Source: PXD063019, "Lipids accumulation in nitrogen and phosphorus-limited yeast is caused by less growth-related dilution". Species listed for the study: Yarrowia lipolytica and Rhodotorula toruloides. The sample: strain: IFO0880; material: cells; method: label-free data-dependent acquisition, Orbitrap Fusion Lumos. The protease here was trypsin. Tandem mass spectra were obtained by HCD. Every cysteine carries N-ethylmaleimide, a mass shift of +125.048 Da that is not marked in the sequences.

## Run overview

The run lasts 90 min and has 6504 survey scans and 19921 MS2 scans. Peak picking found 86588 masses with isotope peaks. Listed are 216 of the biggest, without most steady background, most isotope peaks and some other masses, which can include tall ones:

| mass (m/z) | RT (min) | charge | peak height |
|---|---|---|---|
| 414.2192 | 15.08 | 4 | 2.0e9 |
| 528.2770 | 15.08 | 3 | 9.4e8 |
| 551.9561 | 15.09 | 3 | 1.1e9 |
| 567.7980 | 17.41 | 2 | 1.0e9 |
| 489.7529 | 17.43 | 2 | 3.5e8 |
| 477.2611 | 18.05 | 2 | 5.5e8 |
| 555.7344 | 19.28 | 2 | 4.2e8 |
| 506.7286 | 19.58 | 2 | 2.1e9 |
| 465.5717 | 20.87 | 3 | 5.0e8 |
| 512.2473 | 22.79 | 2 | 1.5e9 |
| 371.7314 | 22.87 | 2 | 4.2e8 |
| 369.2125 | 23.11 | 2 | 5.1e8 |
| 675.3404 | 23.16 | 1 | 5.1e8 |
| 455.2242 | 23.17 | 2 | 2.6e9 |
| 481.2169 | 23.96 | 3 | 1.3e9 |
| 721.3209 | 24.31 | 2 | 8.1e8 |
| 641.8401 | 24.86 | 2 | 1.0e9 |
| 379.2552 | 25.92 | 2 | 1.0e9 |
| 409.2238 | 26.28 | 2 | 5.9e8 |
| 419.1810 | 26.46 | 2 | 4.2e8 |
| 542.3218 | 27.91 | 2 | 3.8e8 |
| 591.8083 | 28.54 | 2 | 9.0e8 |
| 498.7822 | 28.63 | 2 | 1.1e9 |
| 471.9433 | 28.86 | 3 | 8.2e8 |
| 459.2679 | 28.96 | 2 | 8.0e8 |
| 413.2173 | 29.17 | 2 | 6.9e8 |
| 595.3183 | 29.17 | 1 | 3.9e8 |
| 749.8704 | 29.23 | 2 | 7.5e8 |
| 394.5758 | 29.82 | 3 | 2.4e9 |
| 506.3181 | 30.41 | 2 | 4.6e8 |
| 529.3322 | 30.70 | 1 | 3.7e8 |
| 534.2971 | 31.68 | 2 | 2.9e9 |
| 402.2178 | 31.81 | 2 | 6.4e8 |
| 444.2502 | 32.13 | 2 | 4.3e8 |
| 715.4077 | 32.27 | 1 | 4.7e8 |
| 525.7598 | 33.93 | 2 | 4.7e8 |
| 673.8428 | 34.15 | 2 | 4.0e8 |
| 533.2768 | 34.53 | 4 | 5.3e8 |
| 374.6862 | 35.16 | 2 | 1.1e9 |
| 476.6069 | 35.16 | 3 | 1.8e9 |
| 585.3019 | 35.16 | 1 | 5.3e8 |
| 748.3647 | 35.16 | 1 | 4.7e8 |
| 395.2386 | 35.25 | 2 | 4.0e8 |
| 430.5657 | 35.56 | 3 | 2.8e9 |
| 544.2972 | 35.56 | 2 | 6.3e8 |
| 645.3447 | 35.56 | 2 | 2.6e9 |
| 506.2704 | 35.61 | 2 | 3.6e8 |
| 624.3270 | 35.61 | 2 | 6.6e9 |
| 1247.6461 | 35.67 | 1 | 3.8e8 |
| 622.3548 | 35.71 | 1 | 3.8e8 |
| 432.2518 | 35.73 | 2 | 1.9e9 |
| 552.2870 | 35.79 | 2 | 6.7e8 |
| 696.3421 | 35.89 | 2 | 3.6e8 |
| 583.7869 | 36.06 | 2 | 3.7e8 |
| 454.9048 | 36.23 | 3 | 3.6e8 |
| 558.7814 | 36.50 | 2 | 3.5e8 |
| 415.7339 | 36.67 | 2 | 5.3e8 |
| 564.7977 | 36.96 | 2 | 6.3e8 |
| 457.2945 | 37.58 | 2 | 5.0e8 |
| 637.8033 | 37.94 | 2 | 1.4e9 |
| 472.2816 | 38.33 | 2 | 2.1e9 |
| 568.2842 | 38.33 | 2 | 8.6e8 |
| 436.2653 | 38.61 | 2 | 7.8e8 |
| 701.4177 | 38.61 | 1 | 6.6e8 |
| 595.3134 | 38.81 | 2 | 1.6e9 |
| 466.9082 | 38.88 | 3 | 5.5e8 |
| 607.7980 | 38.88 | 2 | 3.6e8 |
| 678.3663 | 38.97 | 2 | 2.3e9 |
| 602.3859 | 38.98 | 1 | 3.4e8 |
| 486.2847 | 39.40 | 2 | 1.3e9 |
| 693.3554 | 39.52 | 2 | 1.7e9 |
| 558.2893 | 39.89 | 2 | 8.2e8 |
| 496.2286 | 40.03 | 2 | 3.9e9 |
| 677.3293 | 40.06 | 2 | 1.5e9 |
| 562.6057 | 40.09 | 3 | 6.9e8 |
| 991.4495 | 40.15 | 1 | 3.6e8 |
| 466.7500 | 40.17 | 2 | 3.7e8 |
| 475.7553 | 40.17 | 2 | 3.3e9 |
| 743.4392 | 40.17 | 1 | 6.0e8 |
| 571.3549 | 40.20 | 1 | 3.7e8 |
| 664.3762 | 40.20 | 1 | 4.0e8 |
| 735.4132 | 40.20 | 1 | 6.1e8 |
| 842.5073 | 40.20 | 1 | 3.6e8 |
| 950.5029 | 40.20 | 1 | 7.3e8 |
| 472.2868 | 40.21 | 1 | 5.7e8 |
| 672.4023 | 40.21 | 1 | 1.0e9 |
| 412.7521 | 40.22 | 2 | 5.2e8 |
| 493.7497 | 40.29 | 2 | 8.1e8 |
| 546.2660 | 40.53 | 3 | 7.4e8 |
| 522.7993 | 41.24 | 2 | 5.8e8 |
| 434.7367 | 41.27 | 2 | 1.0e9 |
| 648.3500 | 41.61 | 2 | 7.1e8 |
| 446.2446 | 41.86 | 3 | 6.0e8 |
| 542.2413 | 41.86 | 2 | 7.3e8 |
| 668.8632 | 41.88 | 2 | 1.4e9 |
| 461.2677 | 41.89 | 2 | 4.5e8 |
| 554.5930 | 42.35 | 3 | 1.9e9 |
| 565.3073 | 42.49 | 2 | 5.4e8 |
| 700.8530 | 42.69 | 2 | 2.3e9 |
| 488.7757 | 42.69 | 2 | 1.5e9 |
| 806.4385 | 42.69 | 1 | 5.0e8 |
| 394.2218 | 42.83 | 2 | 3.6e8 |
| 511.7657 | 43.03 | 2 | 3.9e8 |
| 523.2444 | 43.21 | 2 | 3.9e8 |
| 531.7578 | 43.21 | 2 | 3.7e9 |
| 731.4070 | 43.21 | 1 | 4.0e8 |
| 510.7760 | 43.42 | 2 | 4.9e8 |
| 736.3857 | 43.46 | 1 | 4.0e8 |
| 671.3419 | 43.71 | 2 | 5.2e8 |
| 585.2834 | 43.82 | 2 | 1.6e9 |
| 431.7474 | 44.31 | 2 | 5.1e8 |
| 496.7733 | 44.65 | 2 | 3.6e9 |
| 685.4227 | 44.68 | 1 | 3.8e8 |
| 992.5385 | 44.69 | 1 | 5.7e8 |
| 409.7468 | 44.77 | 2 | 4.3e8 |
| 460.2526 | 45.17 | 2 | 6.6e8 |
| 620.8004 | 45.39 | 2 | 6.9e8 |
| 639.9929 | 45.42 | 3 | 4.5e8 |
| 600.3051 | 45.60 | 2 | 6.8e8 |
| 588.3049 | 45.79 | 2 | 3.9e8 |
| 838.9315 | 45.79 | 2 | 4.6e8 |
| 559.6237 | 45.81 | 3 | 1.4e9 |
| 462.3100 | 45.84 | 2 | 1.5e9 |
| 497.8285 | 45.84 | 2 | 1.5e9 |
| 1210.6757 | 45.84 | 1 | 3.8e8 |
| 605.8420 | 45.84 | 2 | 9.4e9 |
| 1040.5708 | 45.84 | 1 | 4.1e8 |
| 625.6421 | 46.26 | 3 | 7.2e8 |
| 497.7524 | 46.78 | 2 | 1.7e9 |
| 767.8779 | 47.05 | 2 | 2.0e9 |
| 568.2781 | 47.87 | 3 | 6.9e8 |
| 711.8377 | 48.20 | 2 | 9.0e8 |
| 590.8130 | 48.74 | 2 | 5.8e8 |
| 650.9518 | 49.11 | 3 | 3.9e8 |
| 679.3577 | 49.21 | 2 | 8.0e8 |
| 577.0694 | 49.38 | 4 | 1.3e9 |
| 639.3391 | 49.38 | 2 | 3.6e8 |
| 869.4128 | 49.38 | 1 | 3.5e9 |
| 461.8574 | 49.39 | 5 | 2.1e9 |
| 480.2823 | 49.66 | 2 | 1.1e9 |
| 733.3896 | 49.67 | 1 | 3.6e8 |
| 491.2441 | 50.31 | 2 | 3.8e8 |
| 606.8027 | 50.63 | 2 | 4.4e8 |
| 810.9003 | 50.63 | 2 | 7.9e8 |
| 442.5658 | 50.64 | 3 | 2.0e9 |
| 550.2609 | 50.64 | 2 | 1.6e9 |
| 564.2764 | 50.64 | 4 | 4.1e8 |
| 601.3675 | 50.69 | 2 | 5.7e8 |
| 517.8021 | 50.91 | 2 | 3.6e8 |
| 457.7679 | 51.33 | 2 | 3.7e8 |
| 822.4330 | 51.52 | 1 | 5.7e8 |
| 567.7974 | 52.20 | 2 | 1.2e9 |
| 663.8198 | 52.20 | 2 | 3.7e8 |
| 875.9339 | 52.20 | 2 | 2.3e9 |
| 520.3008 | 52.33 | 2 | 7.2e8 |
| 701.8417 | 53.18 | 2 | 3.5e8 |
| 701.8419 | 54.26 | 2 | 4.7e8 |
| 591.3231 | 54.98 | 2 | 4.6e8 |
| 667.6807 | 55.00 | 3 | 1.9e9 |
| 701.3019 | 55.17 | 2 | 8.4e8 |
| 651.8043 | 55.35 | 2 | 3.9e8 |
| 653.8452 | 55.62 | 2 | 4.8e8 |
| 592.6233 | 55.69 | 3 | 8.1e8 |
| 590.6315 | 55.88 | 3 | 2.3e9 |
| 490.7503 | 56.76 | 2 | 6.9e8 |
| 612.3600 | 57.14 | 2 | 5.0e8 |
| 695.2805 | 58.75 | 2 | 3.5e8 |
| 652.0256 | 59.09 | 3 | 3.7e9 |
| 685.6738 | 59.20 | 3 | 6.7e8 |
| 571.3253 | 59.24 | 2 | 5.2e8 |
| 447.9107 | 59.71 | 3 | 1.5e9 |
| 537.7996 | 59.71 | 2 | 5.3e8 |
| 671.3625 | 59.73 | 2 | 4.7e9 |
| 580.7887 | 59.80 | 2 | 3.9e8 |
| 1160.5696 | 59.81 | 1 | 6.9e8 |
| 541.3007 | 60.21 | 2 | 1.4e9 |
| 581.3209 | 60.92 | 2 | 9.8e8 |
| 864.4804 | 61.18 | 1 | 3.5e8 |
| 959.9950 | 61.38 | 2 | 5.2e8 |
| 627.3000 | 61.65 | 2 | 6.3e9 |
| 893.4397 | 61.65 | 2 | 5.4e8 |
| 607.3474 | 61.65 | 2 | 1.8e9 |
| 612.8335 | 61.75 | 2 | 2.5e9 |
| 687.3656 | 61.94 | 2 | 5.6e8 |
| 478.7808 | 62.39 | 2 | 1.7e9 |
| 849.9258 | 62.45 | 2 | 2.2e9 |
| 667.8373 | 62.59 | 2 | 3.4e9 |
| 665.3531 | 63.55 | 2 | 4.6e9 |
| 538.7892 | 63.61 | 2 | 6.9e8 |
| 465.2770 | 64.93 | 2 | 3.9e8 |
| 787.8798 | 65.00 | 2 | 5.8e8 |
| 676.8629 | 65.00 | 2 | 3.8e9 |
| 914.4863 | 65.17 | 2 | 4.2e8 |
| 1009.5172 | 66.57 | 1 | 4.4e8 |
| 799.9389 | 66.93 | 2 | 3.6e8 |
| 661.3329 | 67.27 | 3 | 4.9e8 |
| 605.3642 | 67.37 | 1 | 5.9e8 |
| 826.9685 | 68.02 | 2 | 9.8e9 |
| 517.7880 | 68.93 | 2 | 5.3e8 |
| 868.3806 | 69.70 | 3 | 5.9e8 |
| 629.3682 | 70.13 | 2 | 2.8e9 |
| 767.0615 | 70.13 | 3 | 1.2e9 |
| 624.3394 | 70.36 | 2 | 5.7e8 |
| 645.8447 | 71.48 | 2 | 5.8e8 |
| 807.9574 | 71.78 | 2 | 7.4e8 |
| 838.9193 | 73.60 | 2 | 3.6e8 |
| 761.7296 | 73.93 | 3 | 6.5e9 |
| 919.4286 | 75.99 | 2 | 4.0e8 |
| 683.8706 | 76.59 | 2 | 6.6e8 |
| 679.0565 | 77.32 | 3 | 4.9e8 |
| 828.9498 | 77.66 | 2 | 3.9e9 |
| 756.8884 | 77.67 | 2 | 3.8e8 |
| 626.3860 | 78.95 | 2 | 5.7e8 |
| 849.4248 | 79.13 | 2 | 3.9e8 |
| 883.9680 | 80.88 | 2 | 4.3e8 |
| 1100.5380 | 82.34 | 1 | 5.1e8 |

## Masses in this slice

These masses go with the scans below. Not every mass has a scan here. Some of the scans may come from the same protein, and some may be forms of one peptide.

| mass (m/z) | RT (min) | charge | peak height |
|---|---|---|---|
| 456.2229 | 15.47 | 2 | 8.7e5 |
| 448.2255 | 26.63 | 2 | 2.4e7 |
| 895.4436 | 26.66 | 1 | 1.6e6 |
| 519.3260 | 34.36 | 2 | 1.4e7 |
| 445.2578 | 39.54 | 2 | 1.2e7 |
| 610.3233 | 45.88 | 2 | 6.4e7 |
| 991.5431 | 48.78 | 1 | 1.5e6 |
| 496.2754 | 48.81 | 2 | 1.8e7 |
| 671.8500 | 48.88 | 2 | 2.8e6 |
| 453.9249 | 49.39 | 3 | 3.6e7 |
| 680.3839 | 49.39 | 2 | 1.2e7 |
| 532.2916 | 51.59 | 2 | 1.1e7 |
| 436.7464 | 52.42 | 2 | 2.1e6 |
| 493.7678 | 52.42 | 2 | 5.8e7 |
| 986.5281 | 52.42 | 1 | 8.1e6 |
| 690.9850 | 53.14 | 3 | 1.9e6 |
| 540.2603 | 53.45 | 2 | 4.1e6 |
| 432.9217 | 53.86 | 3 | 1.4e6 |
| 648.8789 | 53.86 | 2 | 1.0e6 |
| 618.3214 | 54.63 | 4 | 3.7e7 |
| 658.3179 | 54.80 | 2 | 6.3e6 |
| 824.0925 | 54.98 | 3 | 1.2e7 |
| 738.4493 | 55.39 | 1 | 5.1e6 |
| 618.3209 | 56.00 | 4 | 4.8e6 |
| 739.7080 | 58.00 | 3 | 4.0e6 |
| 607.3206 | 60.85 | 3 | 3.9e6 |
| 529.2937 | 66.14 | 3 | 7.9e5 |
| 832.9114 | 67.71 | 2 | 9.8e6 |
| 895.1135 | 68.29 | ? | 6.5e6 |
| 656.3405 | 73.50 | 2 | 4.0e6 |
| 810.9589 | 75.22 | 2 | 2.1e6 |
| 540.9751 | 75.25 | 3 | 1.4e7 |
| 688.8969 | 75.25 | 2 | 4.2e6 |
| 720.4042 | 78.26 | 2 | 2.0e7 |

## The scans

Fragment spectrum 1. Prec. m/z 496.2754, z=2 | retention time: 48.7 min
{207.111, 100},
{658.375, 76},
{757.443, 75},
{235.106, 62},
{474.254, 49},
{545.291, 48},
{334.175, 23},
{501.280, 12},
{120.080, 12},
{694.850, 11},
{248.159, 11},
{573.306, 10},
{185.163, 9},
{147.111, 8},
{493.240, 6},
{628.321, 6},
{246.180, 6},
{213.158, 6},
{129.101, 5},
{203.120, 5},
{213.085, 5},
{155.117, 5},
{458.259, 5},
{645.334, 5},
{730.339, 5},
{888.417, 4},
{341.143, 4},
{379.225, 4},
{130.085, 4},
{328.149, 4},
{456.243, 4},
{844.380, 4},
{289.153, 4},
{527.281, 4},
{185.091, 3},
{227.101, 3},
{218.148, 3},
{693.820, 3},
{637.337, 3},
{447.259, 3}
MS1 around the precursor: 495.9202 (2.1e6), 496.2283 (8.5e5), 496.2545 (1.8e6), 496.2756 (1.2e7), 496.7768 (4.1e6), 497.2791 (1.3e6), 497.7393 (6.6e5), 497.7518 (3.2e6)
Identified fragments:
147.111	y1
248.159	y2
474.254	y4
545.291	y5
658.375	y6
757.443	y7
379.225	y7++
235.106	b2
334.175	b3
447.259	b4
129.101	y1-H2O
130.085	y1-NH3
456.243	y4-H2O
527.281	y5-H2O
207.111	a2
185.163	internal-VL-CO
213.158	internal-VL
227.101	internal-PE
328.149	internal-PET
120.080	imm(F)
Putative peptide: SFVLAPETK [almost certain]
From: Glucosidase 2 subunit beta (FGENESH: predicted gene_12.93, A0A0K3CMZ7)

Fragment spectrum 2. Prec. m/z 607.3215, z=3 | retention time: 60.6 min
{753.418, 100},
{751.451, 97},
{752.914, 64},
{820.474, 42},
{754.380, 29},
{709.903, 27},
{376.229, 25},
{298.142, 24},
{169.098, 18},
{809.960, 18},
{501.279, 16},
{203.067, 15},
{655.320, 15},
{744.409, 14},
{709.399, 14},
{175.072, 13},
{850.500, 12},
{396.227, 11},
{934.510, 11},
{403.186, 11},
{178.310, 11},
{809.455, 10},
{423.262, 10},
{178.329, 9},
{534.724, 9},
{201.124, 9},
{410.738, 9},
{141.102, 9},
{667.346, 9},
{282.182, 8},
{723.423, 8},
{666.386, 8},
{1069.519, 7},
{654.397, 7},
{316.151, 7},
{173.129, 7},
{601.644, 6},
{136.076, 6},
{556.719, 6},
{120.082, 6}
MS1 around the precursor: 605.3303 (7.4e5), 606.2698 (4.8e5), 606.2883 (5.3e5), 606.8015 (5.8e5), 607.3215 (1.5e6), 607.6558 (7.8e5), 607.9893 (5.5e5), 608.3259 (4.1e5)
Identified fragments:
654.397	y6
751.451	y7
376.229	y7++
709.399	y13++
752.914	y14++
809.455	y15++
203.067	b2
316.151	b3
403.186	b4
1069.519	b10
744.409	y14-NH3++
298.142	b3-H2O
175.072	a2
601.644	precursor-NH3+++
141.102	internal-PA-CO
169.098	internal-PA
173.129	internal-SI-CO
201.124	internal-SI
282.182	internal-LPA
753.418	y14++ isotope
809.960	y15++ isotope
Putative peptide: DSISSLETHVPPTLPAR [highly likely]
From: BY PROTMAP: gi|472588017|gb|EMS25513.1| PH domain containing protein [Rhodosporidium toruloides NP11] gi|647401479|emb|CDR47744.1| RHTO0S15e01442g1_1 [Rhodosporidium toruloides] (FGENESH: predicted gene_7.474, A0A0K3CH19)

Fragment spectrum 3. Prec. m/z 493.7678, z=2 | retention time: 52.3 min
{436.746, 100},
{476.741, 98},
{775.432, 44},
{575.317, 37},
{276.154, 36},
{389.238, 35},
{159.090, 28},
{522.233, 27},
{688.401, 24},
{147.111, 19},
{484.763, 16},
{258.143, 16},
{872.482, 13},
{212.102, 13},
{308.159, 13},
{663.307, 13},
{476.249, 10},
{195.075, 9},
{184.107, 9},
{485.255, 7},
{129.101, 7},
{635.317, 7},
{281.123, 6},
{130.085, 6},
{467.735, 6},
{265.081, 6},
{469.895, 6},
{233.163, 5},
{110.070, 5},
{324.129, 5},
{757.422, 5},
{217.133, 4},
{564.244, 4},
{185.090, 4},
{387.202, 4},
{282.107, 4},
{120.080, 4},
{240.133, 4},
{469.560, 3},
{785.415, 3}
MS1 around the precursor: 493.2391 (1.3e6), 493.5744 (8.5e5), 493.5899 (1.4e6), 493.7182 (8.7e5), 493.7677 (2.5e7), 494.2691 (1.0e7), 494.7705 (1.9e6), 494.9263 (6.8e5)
Identified fragments:
147.111	y1
276.154	y2
389.238	y3
575.317	y4
688.401	y5
775.432	y6
872.482	y7
436.746	y7++
212.102	b2
129.101	y1-H2O
130.085	y1-NH3
258.143	y2-H2O
757.422	y6-H2O
195.075	b2-NH3
281.123	b3-H2O
282.107	b3-NH3
184.107	a2
484.763	precursor-H2O++
485.255	precursor-NH3++
185.090	internal-PS
387.202	internal-SLW
159.090	imm(W)
Putative peptide: NPSLWIEK [almost certain]
From: Succinate-semialdehyde dehydrogenase (RHTO0S_04e07118g, A0A061AY13)

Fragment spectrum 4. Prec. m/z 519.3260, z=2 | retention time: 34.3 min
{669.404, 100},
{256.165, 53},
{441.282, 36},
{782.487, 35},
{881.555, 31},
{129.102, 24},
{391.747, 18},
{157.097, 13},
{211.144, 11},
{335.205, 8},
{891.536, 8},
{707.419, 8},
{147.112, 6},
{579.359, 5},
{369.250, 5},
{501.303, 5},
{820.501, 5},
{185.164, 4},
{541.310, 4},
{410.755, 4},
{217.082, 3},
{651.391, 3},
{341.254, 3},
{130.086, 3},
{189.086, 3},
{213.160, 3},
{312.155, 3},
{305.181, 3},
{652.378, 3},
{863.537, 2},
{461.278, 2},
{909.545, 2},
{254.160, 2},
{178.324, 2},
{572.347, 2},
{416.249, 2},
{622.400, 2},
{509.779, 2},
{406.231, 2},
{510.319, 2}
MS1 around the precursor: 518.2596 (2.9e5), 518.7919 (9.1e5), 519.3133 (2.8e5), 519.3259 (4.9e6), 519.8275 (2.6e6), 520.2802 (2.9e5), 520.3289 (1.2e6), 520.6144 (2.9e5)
Identified fragments:
147.112	y1
416.249	y4
572.347	y5
669.404	y6
335.205	y6++
782.487	y7
391.747	y7++
881.555	y8
441.282	y8++
157.097	b2
256.165	b3
369.250	b4
622.400	b6
820.501	b8
410.755	b8++
891.536	b9
130.086	y1-NH3
651.391	y6-H2O
652.378	y6-NH3
863.537	y8-H2O
129.102	a2
341.254	a4
510.319	precursor-H2O++
185.164	internal-VL-CO
211.144	internal-LP
213.160	internal-VL
254.160	internal-PR
Putative peptide: GVVLPRPTAK [almost certain]
From: Cns1/TTC4 wheel domain-containing protein (AAT19DRAFT_10357, A0A2T0A0H6)

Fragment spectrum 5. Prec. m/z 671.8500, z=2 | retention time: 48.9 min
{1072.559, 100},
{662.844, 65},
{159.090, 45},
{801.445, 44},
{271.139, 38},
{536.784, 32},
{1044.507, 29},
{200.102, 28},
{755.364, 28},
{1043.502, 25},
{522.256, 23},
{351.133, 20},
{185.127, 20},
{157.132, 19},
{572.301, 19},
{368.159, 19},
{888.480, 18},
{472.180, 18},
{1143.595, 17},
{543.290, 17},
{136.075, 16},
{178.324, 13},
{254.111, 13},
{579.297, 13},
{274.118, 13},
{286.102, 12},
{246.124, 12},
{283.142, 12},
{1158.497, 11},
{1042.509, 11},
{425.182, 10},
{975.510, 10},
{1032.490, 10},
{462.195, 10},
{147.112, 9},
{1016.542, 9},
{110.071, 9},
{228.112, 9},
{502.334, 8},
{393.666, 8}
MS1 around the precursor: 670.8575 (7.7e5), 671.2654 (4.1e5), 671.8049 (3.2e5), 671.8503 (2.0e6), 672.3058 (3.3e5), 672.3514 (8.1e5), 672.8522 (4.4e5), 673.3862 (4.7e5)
Identified fragments:
502.334	y4
801.445	y7
888.480	y8
975.510	y9
1072.559	y10
536.784	y10++
1143.595	y11
572.301	y11++
200.102	b2
271.139	b3
254.111	b3-NH3
662.844	precursor-H2O++
Putative peptide: QAAPSSPSDLLTR [almost certain]
From: Cns1/TTC4 wheel domain-containing protein (AAT19DRAFT_10357, A0A2T0A0H6)

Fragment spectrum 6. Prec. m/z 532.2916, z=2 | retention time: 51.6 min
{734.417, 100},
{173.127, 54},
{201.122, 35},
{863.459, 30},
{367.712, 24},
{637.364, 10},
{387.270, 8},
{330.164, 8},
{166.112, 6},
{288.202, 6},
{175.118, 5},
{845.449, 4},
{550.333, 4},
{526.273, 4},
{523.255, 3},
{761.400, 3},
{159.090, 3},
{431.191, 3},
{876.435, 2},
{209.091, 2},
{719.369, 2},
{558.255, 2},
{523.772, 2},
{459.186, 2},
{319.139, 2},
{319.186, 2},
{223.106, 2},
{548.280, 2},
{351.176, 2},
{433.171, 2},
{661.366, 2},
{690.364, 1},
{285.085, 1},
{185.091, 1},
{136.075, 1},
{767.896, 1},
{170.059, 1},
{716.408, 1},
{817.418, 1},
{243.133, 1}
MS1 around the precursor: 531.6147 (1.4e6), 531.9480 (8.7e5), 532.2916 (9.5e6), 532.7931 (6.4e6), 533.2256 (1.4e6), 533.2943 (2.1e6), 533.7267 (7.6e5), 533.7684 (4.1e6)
Identified fragments:
175.118	y1
288.202	y2
387.270	y3
550.333	y4
637.364	y5
319.186	y5++
734.417	y6
367.712	y6++
863.459	y7
201.122	b2
330.164	b3
716.408	y6-H2O
845.449	y7-H2O
173.127	a2
523.772	precursor-NH3++
185.091	internal-PS
243.133	internal-LE
136.075	imm(Y)
Putative peptide: SLEPSYVLR [almost certain]
From: cysteine desulfurase (FGENESH: predicted gene_4.213, A0A0K3CHA4)

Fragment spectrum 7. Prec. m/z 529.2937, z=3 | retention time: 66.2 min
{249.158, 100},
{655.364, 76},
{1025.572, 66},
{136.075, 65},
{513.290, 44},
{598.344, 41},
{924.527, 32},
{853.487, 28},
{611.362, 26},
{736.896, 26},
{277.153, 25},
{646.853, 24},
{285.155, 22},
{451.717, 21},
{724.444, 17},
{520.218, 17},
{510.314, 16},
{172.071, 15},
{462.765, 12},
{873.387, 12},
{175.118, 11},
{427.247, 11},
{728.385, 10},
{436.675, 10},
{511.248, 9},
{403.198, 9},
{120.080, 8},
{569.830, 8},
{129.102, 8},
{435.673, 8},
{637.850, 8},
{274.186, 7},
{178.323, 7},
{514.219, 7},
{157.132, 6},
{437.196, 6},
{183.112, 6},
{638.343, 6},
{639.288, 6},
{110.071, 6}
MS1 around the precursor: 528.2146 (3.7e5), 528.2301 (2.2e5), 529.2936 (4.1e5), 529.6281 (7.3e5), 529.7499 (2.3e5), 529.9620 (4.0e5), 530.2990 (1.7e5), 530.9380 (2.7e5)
Identified fragments:
175.118	y1
274.186	y2
510.314	y4
611.362	y5
724.444	y6
853.487	y7
427.247	y7++
924.527	y8
462.765	y8++
1025.572	y9
513.290	y9++
569.830	y10++
598.344	y11++
655.364	y12++
736.896	y13++
277.153	b2
646.853	y12-NH3++
728.385	y13-NH3++
249.158	a2
172.071	internal-NG
285.155	internal-NGI
110.071	imm(H)
136.075	imm(Y)
Putative peptide: LYNGITAELTHVVR [almost certain]
From: cysteine desulfurase (FGENESH: predicted gene_4.213, A0A0K3CHA4)

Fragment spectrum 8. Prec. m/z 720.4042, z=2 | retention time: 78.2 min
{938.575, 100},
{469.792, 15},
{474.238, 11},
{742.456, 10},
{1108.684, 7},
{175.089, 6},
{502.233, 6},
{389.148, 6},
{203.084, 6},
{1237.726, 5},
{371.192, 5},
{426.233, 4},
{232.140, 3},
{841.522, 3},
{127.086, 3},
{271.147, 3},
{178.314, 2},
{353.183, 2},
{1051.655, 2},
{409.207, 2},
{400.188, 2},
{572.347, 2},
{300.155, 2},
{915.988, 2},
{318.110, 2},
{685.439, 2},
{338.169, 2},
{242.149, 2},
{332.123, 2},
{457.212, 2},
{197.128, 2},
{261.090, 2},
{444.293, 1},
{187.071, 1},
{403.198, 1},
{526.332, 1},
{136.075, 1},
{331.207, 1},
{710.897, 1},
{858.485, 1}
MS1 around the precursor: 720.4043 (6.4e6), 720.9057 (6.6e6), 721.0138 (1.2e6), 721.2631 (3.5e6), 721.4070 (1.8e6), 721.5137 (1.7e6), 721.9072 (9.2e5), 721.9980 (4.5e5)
Identified fragments:
232.140	y2
331.207	y3
444.293	y4
572.347	y5
685.439	y6
742.456	y7
841.522	y8
938.575	y9
469.792	y9++
1051.655	y10
526.332	y10++
1108.684	y11
1237.726	y12
203.084	b2
332.123	b3
389.148	b4
502.233	b5
175.089	a2
474.238	a5
187.071	internal-EG
197.128	internal-PV
242.149	internal-LQ
261.090	internal-ME
300.155	internal-EGL
318.110	internal-MEG
Putative peptide: AMEGLPVGLQIVGR [almost certain]
From: amidase (FGENESH: predicted gene_2.227, A0A0K3C979)

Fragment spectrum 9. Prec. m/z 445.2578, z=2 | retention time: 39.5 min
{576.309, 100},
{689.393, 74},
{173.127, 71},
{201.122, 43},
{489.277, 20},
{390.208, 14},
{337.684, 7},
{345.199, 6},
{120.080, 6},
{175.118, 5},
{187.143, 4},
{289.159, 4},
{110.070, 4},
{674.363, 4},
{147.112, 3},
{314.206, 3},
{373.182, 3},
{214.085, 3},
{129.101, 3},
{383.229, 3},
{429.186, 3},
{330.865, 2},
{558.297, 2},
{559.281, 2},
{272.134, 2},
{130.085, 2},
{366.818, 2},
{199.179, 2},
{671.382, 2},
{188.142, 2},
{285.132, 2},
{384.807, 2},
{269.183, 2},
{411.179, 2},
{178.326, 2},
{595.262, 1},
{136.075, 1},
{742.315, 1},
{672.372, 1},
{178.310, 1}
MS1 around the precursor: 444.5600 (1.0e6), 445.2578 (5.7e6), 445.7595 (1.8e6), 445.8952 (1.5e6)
Identified fragments:
175.118	y1
289.159	y2
390.208	y3
489.277	y4
576.309	y5
689.393	y6
345.199	y6++
201.122	b2
314.206	b3
272.134	y2-NH3
373.182	y3-NH3
558.297	y5-H2O
559.281	y5-NH3
671.382	y6-H2O
672.372	y6-NH3
383.229	b4-H2O
173.127	a2
Putative peptide: SLISVTNR [almost certain]
From: Transcription elongation factor SPT6 (FGENESH: predicted gene_3.629, A0A0K3CCM4)

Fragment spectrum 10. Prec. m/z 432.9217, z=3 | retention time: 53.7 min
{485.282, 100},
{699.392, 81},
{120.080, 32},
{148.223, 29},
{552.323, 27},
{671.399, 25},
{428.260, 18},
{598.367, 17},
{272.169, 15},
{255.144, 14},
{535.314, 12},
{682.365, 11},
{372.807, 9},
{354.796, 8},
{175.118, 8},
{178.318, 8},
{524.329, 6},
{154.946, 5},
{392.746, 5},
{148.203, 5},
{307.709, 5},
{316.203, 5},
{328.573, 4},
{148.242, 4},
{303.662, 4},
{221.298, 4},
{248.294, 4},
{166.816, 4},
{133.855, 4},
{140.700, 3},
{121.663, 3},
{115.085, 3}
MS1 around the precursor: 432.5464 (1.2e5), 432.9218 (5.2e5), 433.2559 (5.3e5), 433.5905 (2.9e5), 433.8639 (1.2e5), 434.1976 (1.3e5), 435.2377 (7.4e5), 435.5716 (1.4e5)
Identified fragments:
175.118	y1
272.169	y2
428.260	y4
485.282	y5
598.367	y6
535.314	y10++
552.323	b5
699.392	b6
255.144	y2-NH3
682.365	b6-NH3
524.329	a5
671.399	a6
120.080	imm(F)
Putative peptide: NLRPAFLGGVPR [almost certain]
From: RHTO0S13e04698g1_1 (RHTO0S_13e04698g, A0A061BAQ0)

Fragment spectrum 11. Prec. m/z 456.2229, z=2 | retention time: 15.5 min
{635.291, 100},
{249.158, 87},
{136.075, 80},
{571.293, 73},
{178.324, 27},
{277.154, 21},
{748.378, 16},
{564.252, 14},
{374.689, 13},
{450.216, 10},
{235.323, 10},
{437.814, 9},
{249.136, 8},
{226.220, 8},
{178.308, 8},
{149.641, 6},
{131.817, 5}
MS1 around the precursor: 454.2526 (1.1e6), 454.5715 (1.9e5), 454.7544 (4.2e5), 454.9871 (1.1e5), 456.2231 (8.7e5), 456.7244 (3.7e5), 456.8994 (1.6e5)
Identified fragments:
450.216	y3
564.252	y4
635.291	y5
748.378	y6
374.689	y6++
277.154	b2
571.293	y5-CH4SO
249.158	a2
136.075	imm(Y)
Putative peptide: YLANM[Oxidation]QR [almost certain]
From: Transcription elongation factor SPT6 (FGENESH: predicted gene_3.629, A0A0K3CCM4)

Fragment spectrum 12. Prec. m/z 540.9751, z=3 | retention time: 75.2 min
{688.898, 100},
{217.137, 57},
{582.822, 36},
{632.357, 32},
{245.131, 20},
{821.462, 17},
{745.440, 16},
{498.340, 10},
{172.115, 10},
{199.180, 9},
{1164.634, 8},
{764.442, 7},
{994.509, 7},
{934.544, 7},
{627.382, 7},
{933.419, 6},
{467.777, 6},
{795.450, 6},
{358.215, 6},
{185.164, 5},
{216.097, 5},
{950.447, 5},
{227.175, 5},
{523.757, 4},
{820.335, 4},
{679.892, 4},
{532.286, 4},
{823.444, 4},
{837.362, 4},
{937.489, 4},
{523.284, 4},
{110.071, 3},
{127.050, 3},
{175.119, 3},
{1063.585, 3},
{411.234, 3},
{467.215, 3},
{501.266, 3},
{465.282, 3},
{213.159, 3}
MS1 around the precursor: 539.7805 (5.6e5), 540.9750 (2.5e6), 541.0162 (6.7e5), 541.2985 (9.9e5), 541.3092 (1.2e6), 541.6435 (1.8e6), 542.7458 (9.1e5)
Identified fragments:
175.119	y1
498.340	y4
627.382	y5
764.442	y6
821.462	y7
411.234	y7++
934.544	y8
467.777	y8++
1063.585	y9
1164.634	y10
582.822	y10++
632.357	y11++
688.898	y12++
745.440	y13++
245.131	b2
358.215	b3
679.892	y12-H2O++
217.137	a2
185.164	internal-LV-CO
199.180	internal-IL-CO
213.159	internal-LV
227.175	internal-IL
110.071	imm(H)
Putative peptide: MILVTELGHEPLLR [almost certain]
From: Transcription elongation factor SPT6 (FGENESH: predicted gene_3.629, A0A0K3CCM4)

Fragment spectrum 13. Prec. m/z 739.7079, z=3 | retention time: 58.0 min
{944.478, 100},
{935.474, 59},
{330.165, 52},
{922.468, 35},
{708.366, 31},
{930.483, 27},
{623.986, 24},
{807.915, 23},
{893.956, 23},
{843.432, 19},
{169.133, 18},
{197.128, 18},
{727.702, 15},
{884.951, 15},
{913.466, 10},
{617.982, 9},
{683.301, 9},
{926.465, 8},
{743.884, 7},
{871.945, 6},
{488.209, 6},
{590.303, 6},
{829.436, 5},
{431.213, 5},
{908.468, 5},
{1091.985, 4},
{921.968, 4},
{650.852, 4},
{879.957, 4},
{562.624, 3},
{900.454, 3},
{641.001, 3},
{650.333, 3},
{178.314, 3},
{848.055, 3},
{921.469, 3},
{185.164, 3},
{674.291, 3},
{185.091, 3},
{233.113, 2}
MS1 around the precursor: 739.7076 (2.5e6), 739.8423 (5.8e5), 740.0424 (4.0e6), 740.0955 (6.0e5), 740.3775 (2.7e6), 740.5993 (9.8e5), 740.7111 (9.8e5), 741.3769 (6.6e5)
Identified fragments:
233.113	y2
330.165	y3
431.213	y4
488.209	b4
650.852	b11++
708.366	b12++
743.884	b13++
807.915	b14++
843.432	b15++
893.956	b16++
944.478	b17++
884.951	b16-H2O++
935.474	b17-H2O++
169.133	internal-PV-CO
197.128	internal-PV
Putative peptide: SREDLGRPIYLDAQATTPVD [highly likely]
From: cysteine desulfurase (FGENESH: predicted gene_4.213, A0A0K3CHA4)

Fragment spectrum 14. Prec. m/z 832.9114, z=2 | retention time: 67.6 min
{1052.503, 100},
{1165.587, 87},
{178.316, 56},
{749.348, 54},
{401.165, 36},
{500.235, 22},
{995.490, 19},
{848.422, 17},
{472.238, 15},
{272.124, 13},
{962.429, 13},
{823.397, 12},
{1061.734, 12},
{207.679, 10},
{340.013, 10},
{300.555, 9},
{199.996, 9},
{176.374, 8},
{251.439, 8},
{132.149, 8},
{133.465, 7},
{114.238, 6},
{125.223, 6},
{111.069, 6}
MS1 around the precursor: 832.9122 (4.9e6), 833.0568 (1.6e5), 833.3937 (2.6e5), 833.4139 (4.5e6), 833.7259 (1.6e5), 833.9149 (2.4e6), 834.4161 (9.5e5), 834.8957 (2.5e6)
Identified fragments:
749.348	y7
848.422	y8
995.490	y9
1052.503	y10
1165.587	y11
272.124	b3
401.165	b4
500.235	b5
472.238	a5
Putative peptide: VGDEVIGFVPADSTMK [highly likely]
From: RHTO0S13e04698g1_1 (RHTO0S_13e04698g, A0A061BAQ0)

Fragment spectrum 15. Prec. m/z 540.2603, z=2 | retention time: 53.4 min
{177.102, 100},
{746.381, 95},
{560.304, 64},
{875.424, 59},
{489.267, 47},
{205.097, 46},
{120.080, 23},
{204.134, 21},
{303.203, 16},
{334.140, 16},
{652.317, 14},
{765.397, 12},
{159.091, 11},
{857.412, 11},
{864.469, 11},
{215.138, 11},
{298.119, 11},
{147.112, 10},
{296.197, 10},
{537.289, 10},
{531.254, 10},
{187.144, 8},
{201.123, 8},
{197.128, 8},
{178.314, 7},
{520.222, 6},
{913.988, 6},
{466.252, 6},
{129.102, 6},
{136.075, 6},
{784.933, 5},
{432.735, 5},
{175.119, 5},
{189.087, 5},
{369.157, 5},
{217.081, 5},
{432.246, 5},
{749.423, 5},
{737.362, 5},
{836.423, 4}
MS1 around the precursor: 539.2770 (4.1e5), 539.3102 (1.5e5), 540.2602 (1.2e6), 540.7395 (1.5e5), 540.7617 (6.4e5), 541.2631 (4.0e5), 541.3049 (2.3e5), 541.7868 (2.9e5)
Identified fragments:
147.112	y1
204.134	y2
303.203	y3
432.246	y4
489.267	y5
560.304	y6
746.381	y7
875.424	y8
205.097	b2
334.140	b3
520.222	b4
129.102	y1-H2O
857.412	y8-H2O
177.102	a2
531.254	precursor-H2O++
120.080	imm(F)
159.091	imm(W)
Putative peptide: GFEWAGEVGK [almost certain]
From: BY PROTMAP: gi|647403442|emb|CDR49556.1| RHTO0S28e00342g1_1 [Rhodosporidium toruloides] (FGENESH: predicted gene_5.247, A0A0K3CI09)

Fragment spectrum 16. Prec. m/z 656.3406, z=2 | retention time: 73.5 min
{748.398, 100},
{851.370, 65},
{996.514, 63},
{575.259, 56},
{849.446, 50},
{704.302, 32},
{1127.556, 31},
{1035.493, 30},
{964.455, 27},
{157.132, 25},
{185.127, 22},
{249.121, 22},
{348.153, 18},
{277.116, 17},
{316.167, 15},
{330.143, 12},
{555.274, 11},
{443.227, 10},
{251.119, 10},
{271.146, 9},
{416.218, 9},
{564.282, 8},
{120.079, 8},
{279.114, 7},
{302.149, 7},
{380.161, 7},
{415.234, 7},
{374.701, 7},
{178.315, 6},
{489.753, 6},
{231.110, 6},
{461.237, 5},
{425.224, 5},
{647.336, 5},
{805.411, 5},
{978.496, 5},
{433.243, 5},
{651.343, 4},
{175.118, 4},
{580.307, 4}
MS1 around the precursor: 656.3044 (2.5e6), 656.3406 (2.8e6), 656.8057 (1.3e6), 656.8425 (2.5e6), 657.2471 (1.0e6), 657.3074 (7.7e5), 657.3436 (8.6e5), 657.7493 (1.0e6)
Identified fragments:
175.118	y1
580.307	y4
651.343	y5
748.398	y6
374.701	y6++
849.446	y7
425.224	y7++
996.514	y8
1127.556	y9
185.127	b2
316.167	b3
564.282	b5
416.218	y7-H2O++
978.496	y8-H2O
489.753	y8-H2O++
555.274	y9-H2O++
157.132	a2
647.336	precursor-H2O++
231.110	internal-FT-H2O
249.121	internal-FT
251.119	internal-MF-CO
279.114	internal-MF
380.161	internal-MFT
120.079	imm(F)
Putative peptide: ALMFTPAEIYR [almost certain]
From: FGENESH: predicted gene_15.120 protein (FGENESH: predicted gene_15.120, A0A0K3CPS0)

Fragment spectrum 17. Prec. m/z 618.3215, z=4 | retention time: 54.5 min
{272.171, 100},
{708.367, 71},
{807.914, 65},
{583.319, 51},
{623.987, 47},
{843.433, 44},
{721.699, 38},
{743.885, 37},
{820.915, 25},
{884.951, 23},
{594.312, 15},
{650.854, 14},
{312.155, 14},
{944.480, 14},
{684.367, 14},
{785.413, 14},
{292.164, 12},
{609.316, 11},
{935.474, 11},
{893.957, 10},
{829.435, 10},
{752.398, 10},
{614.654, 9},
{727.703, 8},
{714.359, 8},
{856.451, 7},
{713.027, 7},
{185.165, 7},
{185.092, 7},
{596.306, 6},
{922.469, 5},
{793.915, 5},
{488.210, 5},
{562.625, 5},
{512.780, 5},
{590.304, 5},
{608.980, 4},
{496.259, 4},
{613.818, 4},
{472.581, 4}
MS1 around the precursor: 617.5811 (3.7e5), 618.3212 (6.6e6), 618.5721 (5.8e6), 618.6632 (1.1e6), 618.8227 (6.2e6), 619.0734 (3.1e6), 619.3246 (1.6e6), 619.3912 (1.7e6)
Against scan 13, this peptide measures about 253.16 Da heavier. Shared peaks include that scan's b4, b11++, b12++, b13++, b14++, b15++, b16++ and b17++. Shifted by that mass: that scan's y3 to 583.319 (y5 here), y4 to 684.367 (y6 here).
Identified fragments:
272.171	y2
583.319	y5
292.164	y5++
684.367	y6
785.413	y7
856.451	y8
488.210	b4
512.780	b9++
594.312	b10++
650.854	b11++
708.367	b12++
472.581	b12+++
743.885	b13++
496.259	b13+++
807.914	b14++
843.433	b15++
562.625	b15+++
893.957	b16++
596.306	b16+++
944.480	b17++
884.951	b16-H2O++
935.474	b17-H2O++
613.818	precursor-H2O++++
312.155	internal-PVD
Putative peptide: SREDLGRPIYLDAQATTPVDPR [almost certain]
From: cysteine desulfurase (FGENESH: predicted gene_4.213, A0A0K3CHA4)

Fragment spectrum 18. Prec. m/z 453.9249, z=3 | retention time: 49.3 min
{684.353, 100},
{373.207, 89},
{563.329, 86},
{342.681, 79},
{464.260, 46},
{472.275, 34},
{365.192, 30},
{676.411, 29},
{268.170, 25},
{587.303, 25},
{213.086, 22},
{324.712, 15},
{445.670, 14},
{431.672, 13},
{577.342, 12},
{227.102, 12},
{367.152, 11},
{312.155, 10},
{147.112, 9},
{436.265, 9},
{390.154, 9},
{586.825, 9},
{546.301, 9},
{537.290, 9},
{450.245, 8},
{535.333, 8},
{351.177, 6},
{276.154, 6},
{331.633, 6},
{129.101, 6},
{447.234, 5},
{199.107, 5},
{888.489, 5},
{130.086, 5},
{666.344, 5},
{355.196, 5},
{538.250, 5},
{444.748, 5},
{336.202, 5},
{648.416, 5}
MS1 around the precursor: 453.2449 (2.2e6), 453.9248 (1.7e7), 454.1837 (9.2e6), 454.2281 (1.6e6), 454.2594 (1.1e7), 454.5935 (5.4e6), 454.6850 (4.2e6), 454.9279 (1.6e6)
Identified fragments:
147.112	y1
276.154	y2
373.207	y3
472.275	y4
587.303	y5
684.353	y6
342.681	y6++
365.192	b3
464.260	b4
563.329	b5
676.411	b6
888.489	b8
444.748	b8++
129.101	y1-H2O
130.086	y1-NH3
355.196	y3-H2O
666.344	y6-H2O
447.234	b4-NH3
546.301	b5-NH3
436.265	a4
535.333	a5
648.416	a6
199.107	internal-PE-CO
213.086	internal-PD
227.102	internal-PE
312.155	internal-PDV
336.202	internal-HVV
351.177	internal-NHV
450.245	internal-NHVV
538.250	internal-PDVPE
Putative peptide: LNHVVLPDVPEK [almost certain]
From: BY PROTMAP: gi|472588017|gb|EMS25513.1| PH domain containing protein [Rhodosporidium toruloides NP11] gi|647401479|emb|CDR47744.1| RHTO0S15e01442g1_1 [Rhodosporidium toruloides] (FGENESH: predicted gene_7.474, A0A0K3CH19)

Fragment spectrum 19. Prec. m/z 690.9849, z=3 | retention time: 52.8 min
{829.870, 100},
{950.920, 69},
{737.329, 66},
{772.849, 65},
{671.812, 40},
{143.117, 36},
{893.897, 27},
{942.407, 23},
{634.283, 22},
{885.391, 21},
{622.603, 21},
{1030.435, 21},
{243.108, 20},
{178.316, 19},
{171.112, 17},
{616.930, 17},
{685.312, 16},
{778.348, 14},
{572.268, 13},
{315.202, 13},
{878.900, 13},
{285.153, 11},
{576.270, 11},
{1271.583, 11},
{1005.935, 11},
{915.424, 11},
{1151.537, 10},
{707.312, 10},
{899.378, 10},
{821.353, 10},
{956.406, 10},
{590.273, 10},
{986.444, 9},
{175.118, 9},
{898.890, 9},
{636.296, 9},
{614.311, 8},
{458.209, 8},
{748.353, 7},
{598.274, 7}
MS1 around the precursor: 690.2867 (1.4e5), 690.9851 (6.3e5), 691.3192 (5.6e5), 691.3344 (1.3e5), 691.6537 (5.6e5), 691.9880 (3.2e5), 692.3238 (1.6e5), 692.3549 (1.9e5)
Identified fragments:
175.118	y1
576.270	y6
707.312	y7
778.348	y8
915.424	y9
458.209	y9++
1030.435	y10
572.268	y11++
1271.583	y12
636.296	y12++
671.812	y13++
737.329	y14++
772.849	y15++
829.870	y16++
893.897	y17++
950.920	y18++
634.283	y18+++
171.112	b2
285.153	b3
748.353	b14++
821.353	y16-NH3++
885.391	y17-NH3++
942.407	y18-NH3++
143.117	a2
685.312	precursor-NH3+++
243.108	internal-NQ
Putative peptide: AVNQNAMAQIDHAMSGAGER [almost certain]
From: Protein BFR2 (RHTO0S_01e17062g, A0A061AFA2)

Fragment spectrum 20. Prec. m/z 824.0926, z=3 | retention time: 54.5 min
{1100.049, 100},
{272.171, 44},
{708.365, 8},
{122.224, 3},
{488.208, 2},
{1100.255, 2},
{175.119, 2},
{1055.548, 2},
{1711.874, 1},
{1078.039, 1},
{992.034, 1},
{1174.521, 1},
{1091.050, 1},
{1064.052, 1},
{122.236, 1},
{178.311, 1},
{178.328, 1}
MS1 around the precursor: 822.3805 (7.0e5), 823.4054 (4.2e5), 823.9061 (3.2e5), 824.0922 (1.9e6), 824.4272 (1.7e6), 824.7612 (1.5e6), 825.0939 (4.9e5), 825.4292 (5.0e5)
Same neutral mass as scan 17, in a different charge state and at about the same time. Recurring here: that scan's b4, b12++ and y2.
Identified fragments:
175.119	y1
272.171	y2
1055.548	y10
992.034	y18++
488.208	b4
708.365	b12++
1100.049	b20++
1091.050	b20-H2O++
Putative peptide: SREDLGRPIYLDAQATTPVDPR [about even]
From: cysteine desulfurase (FGENESH: predicted gene_4.213, A0A0K3CHA4), if the peptide is right

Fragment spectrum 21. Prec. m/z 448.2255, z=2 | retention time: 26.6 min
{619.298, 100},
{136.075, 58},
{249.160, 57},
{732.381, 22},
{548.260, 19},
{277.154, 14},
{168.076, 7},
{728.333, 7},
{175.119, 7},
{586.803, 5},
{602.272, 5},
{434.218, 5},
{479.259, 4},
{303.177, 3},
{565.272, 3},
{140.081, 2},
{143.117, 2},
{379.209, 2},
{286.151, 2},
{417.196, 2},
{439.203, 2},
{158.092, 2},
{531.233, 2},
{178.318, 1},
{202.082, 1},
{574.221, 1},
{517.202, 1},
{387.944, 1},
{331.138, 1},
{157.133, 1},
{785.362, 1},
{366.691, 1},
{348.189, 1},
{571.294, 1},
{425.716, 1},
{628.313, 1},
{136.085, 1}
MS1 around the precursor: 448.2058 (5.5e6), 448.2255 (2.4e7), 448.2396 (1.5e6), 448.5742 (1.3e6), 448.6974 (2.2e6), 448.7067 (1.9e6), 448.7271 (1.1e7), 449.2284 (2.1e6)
Against scan 11, this peptide measures about 15.99 Da lighter. Shared peaks include scan 11's b2. Shifted by that mass, divided by the ion's charge: scan 11's y3 to 434.218, y4 to 548.260, y5 to 619.298, y6 to 732.381, y6++ to 366.691.
Identified fragments:
175.119	y1
303.177	y2
434.218	y3
548.260	y4
619.298	y5
732.381	y6
366.691	y6++
277.154	b2
348.189	b3
158.092	y1-NH3
286.151	y2-NH3
417.196	y3-NH3
531.233	y4-NH3
602.272	y5-NH3
249.160	a2
136.075	imm(Y)
Putative peptide: YLANMQR [almost certain]
From: Transcription elongation factor SPT6 (FGENESH: predicted gene_3.629, A0A0K3CCM4)

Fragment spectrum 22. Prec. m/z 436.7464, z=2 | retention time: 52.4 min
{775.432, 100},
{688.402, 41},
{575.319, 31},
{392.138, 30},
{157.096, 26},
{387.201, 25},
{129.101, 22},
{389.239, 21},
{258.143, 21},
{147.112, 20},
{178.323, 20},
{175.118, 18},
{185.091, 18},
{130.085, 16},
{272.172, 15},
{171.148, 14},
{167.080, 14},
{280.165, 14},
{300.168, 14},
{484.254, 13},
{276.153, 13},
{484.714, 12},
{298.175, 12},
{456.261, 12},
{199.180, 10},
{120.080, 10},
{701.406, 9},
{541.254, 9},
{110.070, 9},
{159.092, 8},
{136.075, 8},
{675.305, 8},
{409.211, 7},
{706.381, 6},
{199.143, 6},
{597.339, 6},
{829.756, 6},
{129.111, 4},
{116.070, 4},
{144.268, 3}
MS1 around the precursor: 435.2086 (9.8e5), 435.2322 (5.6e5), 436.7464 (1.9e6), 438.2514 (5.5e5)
Relative to scan 3, this peptide measures about 114.04 Da lighter. The two peak together, so the shorter may have broken off the longer in the ion source. Recurring here: scan 3's y1, y2, y3, y4, y5 and y6.
Identified fragments:
147.112	y1
276.153	y2
389.239	y3
575.319	y4
688.402	y5
775.432	y6
185.091	b2
298.175	b3
484.254	b4
597.339	b5
129.101	y1-H2O
130.085	y1-NH3
258.143	y2-H2O
167.080	b2-H2O
280.165	b3-H2O
157.096	a2
456.261	a4
272.172	internal-LW-CO
300.168	internal-LW
387.201	internal-SLW
159.092	imm(W)
Putative peptide: PSLWIEK [almost certain]
From: Succinate-semialdehyde dehydrogenase (RHTO0S_04e07118g, A0A061AY13)

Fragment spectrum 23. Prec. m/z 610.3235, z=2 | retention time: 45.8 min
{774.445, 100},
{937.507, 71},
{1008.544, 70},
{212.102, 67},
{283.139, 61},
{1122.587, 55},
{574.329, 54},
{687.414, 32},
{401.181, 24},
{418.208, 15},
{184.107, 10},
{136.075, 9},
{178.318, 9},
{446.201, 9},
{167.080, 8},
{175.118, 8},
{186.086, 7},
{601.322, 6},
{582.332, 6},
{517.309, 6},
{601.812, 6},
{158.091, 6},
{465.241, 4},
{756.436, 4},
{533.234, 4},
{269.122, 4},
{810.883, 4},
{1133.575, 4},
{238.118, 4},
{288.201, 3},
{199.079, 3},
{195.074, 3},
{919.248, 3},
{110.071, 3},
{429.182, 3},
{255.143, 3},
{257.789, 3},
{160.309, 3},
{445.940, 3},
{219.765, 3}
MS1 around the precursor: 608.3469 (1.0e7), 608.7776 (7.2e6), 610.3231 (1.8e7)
Identified fragments:
175.118	y1
288.201	y2
517.309	y4
574.329	y5
687.414	y6
774.445	y7
937.507	y8
1008.544	y9
1122.587	y10
212.102	b2
283.139	b3
446.201	b4
533.234	b5
158.091	y1-NH3
756.436	y7-H2O
195.074	b2-NH3
184.107	a2
255.143	a3
418.208	a4
601.322	precursor-H2O++
601.812	precursor-NH3++
186.086	internal-NA
136.075	imm(Y)
Putative peptide: PNAYSLGTQLR [almost certain]
From: Transcription elongation factor SPT6 (FGENESH: predicted gene_3.629, A0A0K3CCM4)

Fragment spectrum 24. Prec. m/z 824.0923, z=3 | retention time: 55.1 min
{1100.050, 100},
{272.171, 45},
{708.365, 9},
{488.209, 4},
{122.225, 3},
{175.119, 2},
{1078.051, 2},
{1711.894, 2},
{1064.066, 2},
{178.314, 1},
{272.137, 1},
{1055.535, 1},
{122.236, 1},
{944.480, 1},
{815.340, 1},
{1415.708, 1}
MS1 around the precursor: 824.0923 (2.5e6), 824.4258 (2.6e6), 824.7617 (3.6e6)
Same neutral mass as scan 17, in a different charge state. Shared peaks include that scan's b4, b12++, b17++ and y2.
Identified fragments:
175.119	y1
272.171	y2
1055.535	y10
488.209	b4
708.365	b12++
944.480	b17++
1100.050	b20++
Putative peptide: SREDLGRPIYLDAQATTPVDPR [about even]
From: cysteine desulfurase (FGENESH: predicted gene_4.213, A0A0K3CHA4), if the peptide is right

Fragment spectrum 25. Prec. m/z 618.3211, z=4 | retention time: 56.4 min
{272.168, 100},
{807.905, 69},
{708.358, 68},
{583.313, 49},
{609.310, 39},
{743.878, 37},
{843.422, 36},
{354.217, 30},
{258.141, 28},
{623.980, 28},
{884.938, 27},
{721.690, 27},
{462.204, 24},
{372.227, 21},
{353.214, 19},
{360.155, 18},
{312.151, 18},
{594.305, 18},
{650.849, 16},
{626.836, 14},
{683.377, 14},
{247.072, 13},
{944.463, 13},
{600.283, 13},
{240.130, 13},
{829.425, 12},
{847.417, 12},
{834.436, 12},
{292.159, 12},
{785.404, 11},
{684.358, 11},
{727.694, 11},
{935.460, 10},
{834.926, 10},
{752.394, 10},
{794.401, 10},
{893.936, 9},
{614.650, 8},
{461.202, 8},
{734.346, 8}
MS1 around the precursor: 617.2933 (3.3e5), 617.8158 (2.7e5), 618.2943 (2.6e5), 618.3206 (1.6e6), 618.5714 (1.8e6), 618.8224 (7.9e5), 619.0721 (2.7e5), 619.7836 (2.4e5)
The same precursor as scan 17, but 2 min later. Shared peaks include that scan's b14++, b15++, b17++, y2, y5, y5++, y6 and y7.
Identified fragments:
272.168	y2
583.313	y5
292.159	y5++
684.358	y6
785.404	y7
594.305	b10++
650.849	b11++
708.358	b12++
743.878	b13++
807.905	b14++
843.422	b15++
944.463	b17++
884.938	b16-H2O++
935.460	b17-H2O++
312.151	internal-PVD
Putative peptide: SREDLGRPIYLDAQATTPVDPR [highly likely]
From: cysteine desulfurase (FGENESH: predicted gene_4.213, A0A0K3CHA4)

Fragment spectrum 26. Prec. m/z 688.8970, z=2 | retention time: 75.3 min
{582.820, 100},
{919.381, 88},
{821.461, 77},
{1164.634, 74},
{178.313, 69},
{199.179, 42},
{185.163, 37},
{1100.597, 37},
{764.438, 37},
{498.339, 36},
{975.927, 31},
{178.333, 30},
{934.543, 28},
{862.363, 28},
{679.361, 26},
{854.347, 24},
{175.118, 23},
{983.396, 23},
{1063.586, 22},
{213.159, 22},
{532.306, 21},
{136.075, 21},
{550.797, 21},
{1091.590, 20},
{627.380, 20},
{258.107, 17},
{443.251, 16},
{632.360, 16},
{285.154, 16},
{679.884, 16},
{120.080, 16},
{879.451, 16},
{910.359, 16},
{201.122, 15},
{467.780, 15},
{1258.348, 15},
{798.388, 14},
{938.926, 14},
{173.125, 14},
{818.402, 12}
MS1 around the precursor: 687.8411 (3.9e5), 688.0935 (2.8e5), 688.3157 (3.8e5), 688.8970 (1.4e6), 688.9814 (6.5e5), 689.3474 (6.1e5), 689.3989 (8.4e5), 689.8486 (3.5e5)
Compared with scan 12, this peptide measures about 244.12 Da lighter. The two peak together, so the shorter may have broken off the longer in the ion source. Recurring here: that scan's y6, y7, y8, y8++, y9, y10, y10++ and y11++.
Identified fragments:
175.118	y1
498.339	y4
627.380	y5
764.438	y6
821.461	y7
934.543	y8
467.780	y8++
1063.586	y9
1164.634	y10
582.820	y10++
632.360	y11++
213.159	b2
443.251	b4
879.451	b8
185.163	a2
679.884	precursor-H2O++
201.122	internal-VT
Putative peptide: LVTELGHEPLLR [almost certain]
From: Transcription elongation factor SPT6 (FGENESH: predicted gene_3.629, A0A0K3CCM4)

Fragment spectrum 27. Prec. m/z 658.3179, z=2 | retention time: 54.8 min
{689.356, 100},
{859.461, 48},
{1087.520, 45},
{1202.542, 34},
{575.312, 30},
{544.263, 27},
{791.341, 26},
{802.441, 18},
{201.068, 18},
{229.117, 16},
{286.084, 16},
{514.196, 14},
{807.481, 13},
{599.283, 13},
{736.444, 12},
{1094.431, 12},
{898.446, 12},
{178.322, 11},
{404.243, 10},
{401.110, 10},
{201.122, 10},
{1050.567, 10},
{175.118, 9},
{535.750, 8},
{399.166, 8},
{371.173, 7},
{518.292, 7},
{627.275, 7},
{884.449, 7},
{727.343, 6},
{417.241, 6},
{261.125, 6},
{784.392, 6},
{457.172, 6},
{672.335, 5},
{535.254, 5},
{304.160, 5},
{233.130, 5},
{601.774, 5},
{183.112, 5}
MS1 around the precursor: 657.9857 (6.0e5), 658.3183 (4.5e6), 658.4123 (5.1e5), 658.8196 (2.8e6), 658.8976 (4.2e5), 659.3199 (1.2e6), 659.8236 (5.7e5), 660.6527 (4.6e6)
Identified fragments:
175.118	y1
304.160	y2
417.241	y3
518.292	y4
575.312	y5
689.356	y6
802.441	y7
859.461	y8
1087.520	y9
544.263	y9++
1202.542	y10
601.774	y10++
229.117	b2
457.172	b3
514.196	b4
627.275	b5
672.335	y6-NH3
535.254	y9-H2O++
535.750	y9-NH3++
201.122	a2
599.283	a5
286.084	internal-CG
399.166	internal-CGI
401.110	internal-DCG
Putative peptide: LDCGINGTIER [almost certain]
From: Transcription elongation factor SPT6 (FGENESH: predicted gene_3.629, A0A0K3CCM4)

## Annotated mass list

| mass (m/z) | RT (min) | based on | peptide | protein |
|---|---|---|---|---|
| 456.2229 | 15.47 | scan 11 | YLANM[Oxidation]QR | Transcription elongation factor SPT6 (A0A0K3CCM4) |
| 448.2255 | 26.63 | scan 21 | YLANMQR | Transcription elongation factor SPT6 (A0A0K3CCM4) |
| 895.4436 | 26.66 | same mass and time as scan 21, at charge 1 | YLANMQR | Transcription elongation factor SPT6 (A0A0K3CCM4) |
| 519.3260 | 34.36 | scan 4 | GVVLPRPTAK | Cns1/TTC4 wheel domain-containing protein (A0A2T0A0H6) |
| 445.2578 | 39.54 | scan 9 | SLISVTNR | Transcription elongation factor SPT6 (A0A0K3CCM4) |
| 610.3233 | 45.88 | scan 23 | PNAYSLGTQLR | Transcription elongation factor SPT6 (A0A0K3CCM4) |
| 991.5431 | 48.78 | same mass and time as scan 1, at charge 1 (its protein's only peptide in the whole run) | SFVLAPETK | Glucosidase 2 subunit beta (A0A0K3CMZ7) (rests on one peptide) |
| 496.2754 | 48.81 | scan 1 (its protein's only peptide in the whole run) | SFVLAPETK | Glucosidase 2 subunit beta (A0A0K3CMZ7) (rests on one peptide) |
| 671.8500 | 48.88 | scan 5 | QAAPSSPSDLLTR | Cns1/TTC4 wheel domain-containing protein (A0A2T0A0H6) |
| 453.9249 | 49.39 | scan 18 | LNHVVLPDVPEK | BY PROTMAP: gi|472588017|gb|EMS25513.1| PH domain containing protein [Rhodosporidium toruloides NP11] gi|647401479|emb|CDR47744.1| RHTO0S15e01442g1_1 [Rhodosporidium toruloides] (A0A0K3CH19) |
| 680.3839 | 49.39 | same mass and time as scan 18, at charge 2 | LNHVVLPDVPEK | BY PROTMAP: gi|472588017|gb|EMS25513.1| PH domain containing protein [Rhodosporidium toruloides NP11] gi|647401479|emb|CDR47744.1| RHTO0S15e01442g1_1 [Rhodosporidium toruloides] (A0A0K3CH19) |
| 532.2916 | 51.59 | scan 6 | SLEPSYVLR | cysteine desulfurase (A0A0K3CHA4) |
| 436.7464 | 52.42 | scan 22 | PSLWIEK | Succinate-semialdehyde dehydrogenase (A0A061AY13) |
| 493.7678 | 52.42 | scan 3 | NPSLWIEK | Succinate-semialdehyde dehydrogenase (A0A061AY13) |
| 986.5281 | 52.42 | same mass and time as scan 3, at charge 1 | NPSLWIEK | Succinate-semialdehyde dehydrogenase (A0A061AY13) |
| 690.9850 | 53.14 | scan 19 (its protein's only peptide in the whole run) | AVNQNAMAQIDHAMSGAGER | Protein BFR2 (A0A061AFA2) (rests on one peptide) |
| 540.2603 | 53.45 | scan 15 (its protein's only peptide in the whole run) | GFEWAGEVGK | BY PROTMAP: gi|647403442|emb|CDR49556.1| RHTO0S28e00342g1_1 [Rhodosporidium toruloides] (A0A0K3CI09) (rests on one peptide) |
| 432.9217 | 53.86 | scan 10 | NLRPAFLGGVPR | RHTO0S13e04698g1_1 (A0A061BAQ0) |
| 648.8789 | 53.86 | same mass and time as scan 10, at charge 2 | NLRPAFLGGVPR | RHTO0S13e04698g1_1 (A0A061BAQ0) |
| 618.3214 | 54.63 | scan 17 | SREDLGRPIYLDAQATTPVDPR | cysteine desulfurase (A0A0K3CHA4) |
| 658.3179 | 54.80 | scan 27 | LDCGINGTIER | Transcription elongation factor SPT6 (A0A0K3CCM4) |
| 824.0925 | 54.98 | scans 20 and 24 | SREDLGRPIYLDAQATTPVDPR (uncertain) | cysteine desulfurase (A0A0K3CHA4), if the peptide is right |
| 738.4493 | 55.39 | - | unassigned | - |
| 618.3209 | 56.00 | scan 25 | SREDLGRPIYLDAQATTPVDPR | cysteine desulfurase (A0A0K3CHA4) |
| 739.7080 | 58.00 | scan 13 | SREDLGRPIYLDAQATTPVD | cysteine desulfurase (A0A0K3CHA4) |
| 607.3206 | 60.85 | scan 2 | DSISSLETHVPPTLPAR | BY PROTMAP: gi|472588017|gb|EMS25513.1| PH domain containing protein [Rhodosporidium toruloides NP11] gi|647401479|emb|CDR47744.1| RHTO0S15e01442g1_1 [Rhodosporidium toruloides] (A0A0K3CH19) |
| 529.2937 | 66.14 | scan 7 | LYNGITAELTHVVR | cysteine desulfurase (A0A0K3CHA4) |
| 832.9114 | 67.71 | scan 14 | VGDEVIGFVPADSTMK | RHTO0S13e04698g1_1 (A0A061BAQ0) |
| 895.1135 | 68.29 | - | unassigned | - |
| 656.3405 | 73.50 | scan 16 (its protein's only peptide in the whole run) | ALMFTPAEIYR | FGENESH: predicted gene_15.120 protein (A0A0K3CPS0) (rests on one peptide) |
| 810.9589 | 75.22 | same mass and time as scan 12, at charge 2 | MILVTELGHEPLLR | Transcription elongation factor SPT6 (A0A0K3CCM4) |
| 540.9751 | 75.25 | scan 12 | MILVTELGHEPLLR | Transcription elongation factor SPT6 (A0A0K3CCM4) |
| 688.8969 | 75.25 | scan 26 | LVTELGHEPLLR | Transcription elongation factor SPT6 (A0A0K3CCM4) |
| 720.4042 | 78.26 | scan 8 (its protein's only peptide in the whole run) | AMEGLPVGLQIVGR | amidase (A0A0K3C979) (rests on one peptide) |

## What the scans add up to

- Scans 2 and 18: 2 peptides of BY PROTMAP: gi|472588017|gb|EMS25513.1| PH domain containing protein [Rhodosporidium toruloides NP11] gi|647401479|emb|CDR47744.1| RHTO0S15e01442g1_1 [Rhodosporidium toruloides] (FGENESH: predicted gene_7.474, A0A0K3CH19). These scans cover residues 321-332 and 541-557 of its 855 residues.
- Scans 3 and 22: 2 peptides of Succinate-semialdehyde dehydrogenase (RHTO0S_04e07118g, A0A061AY13). These scans cover residues 58-65 of its 538 residues.
- Scans 4 and 5: 2 peptides of Cns1/TTC4 wheel domain-containing protein (AAT19DRAFT_10357, A0A2T0A0H6). These scans cover residues 9-21 and 268-277 of its 450 residues.
- Scans 6, 7, 13, 17 and 25: 4 peptides of cysteine desulfurase (FGENESH: predicted gene_4.213, A0A0K3CHA4). These scans cover residues 118-139, 397-410 and 452-460 of its 524 residues. Scans 20 and 24 may belong here too.
- Scans 9, 11, 12, 21, 23, 26 and 27: 6 peptides of Transcription elongation factor SPT6 (FGENESH: predicted gene_3.629, A0A0K3CCM4). These scans cover residues 566-579, 938-945, 1169-1179, 1279-1285 and 1321-1331 of its 1558 residues.
- Scans 10 and 14: 2 peptides of RHTO0S13e04698g1_1 (RHTO0S_13e04698g, A0A061BAQ0). These scans cover residues 88-103 and 278-289 of its 352 residues.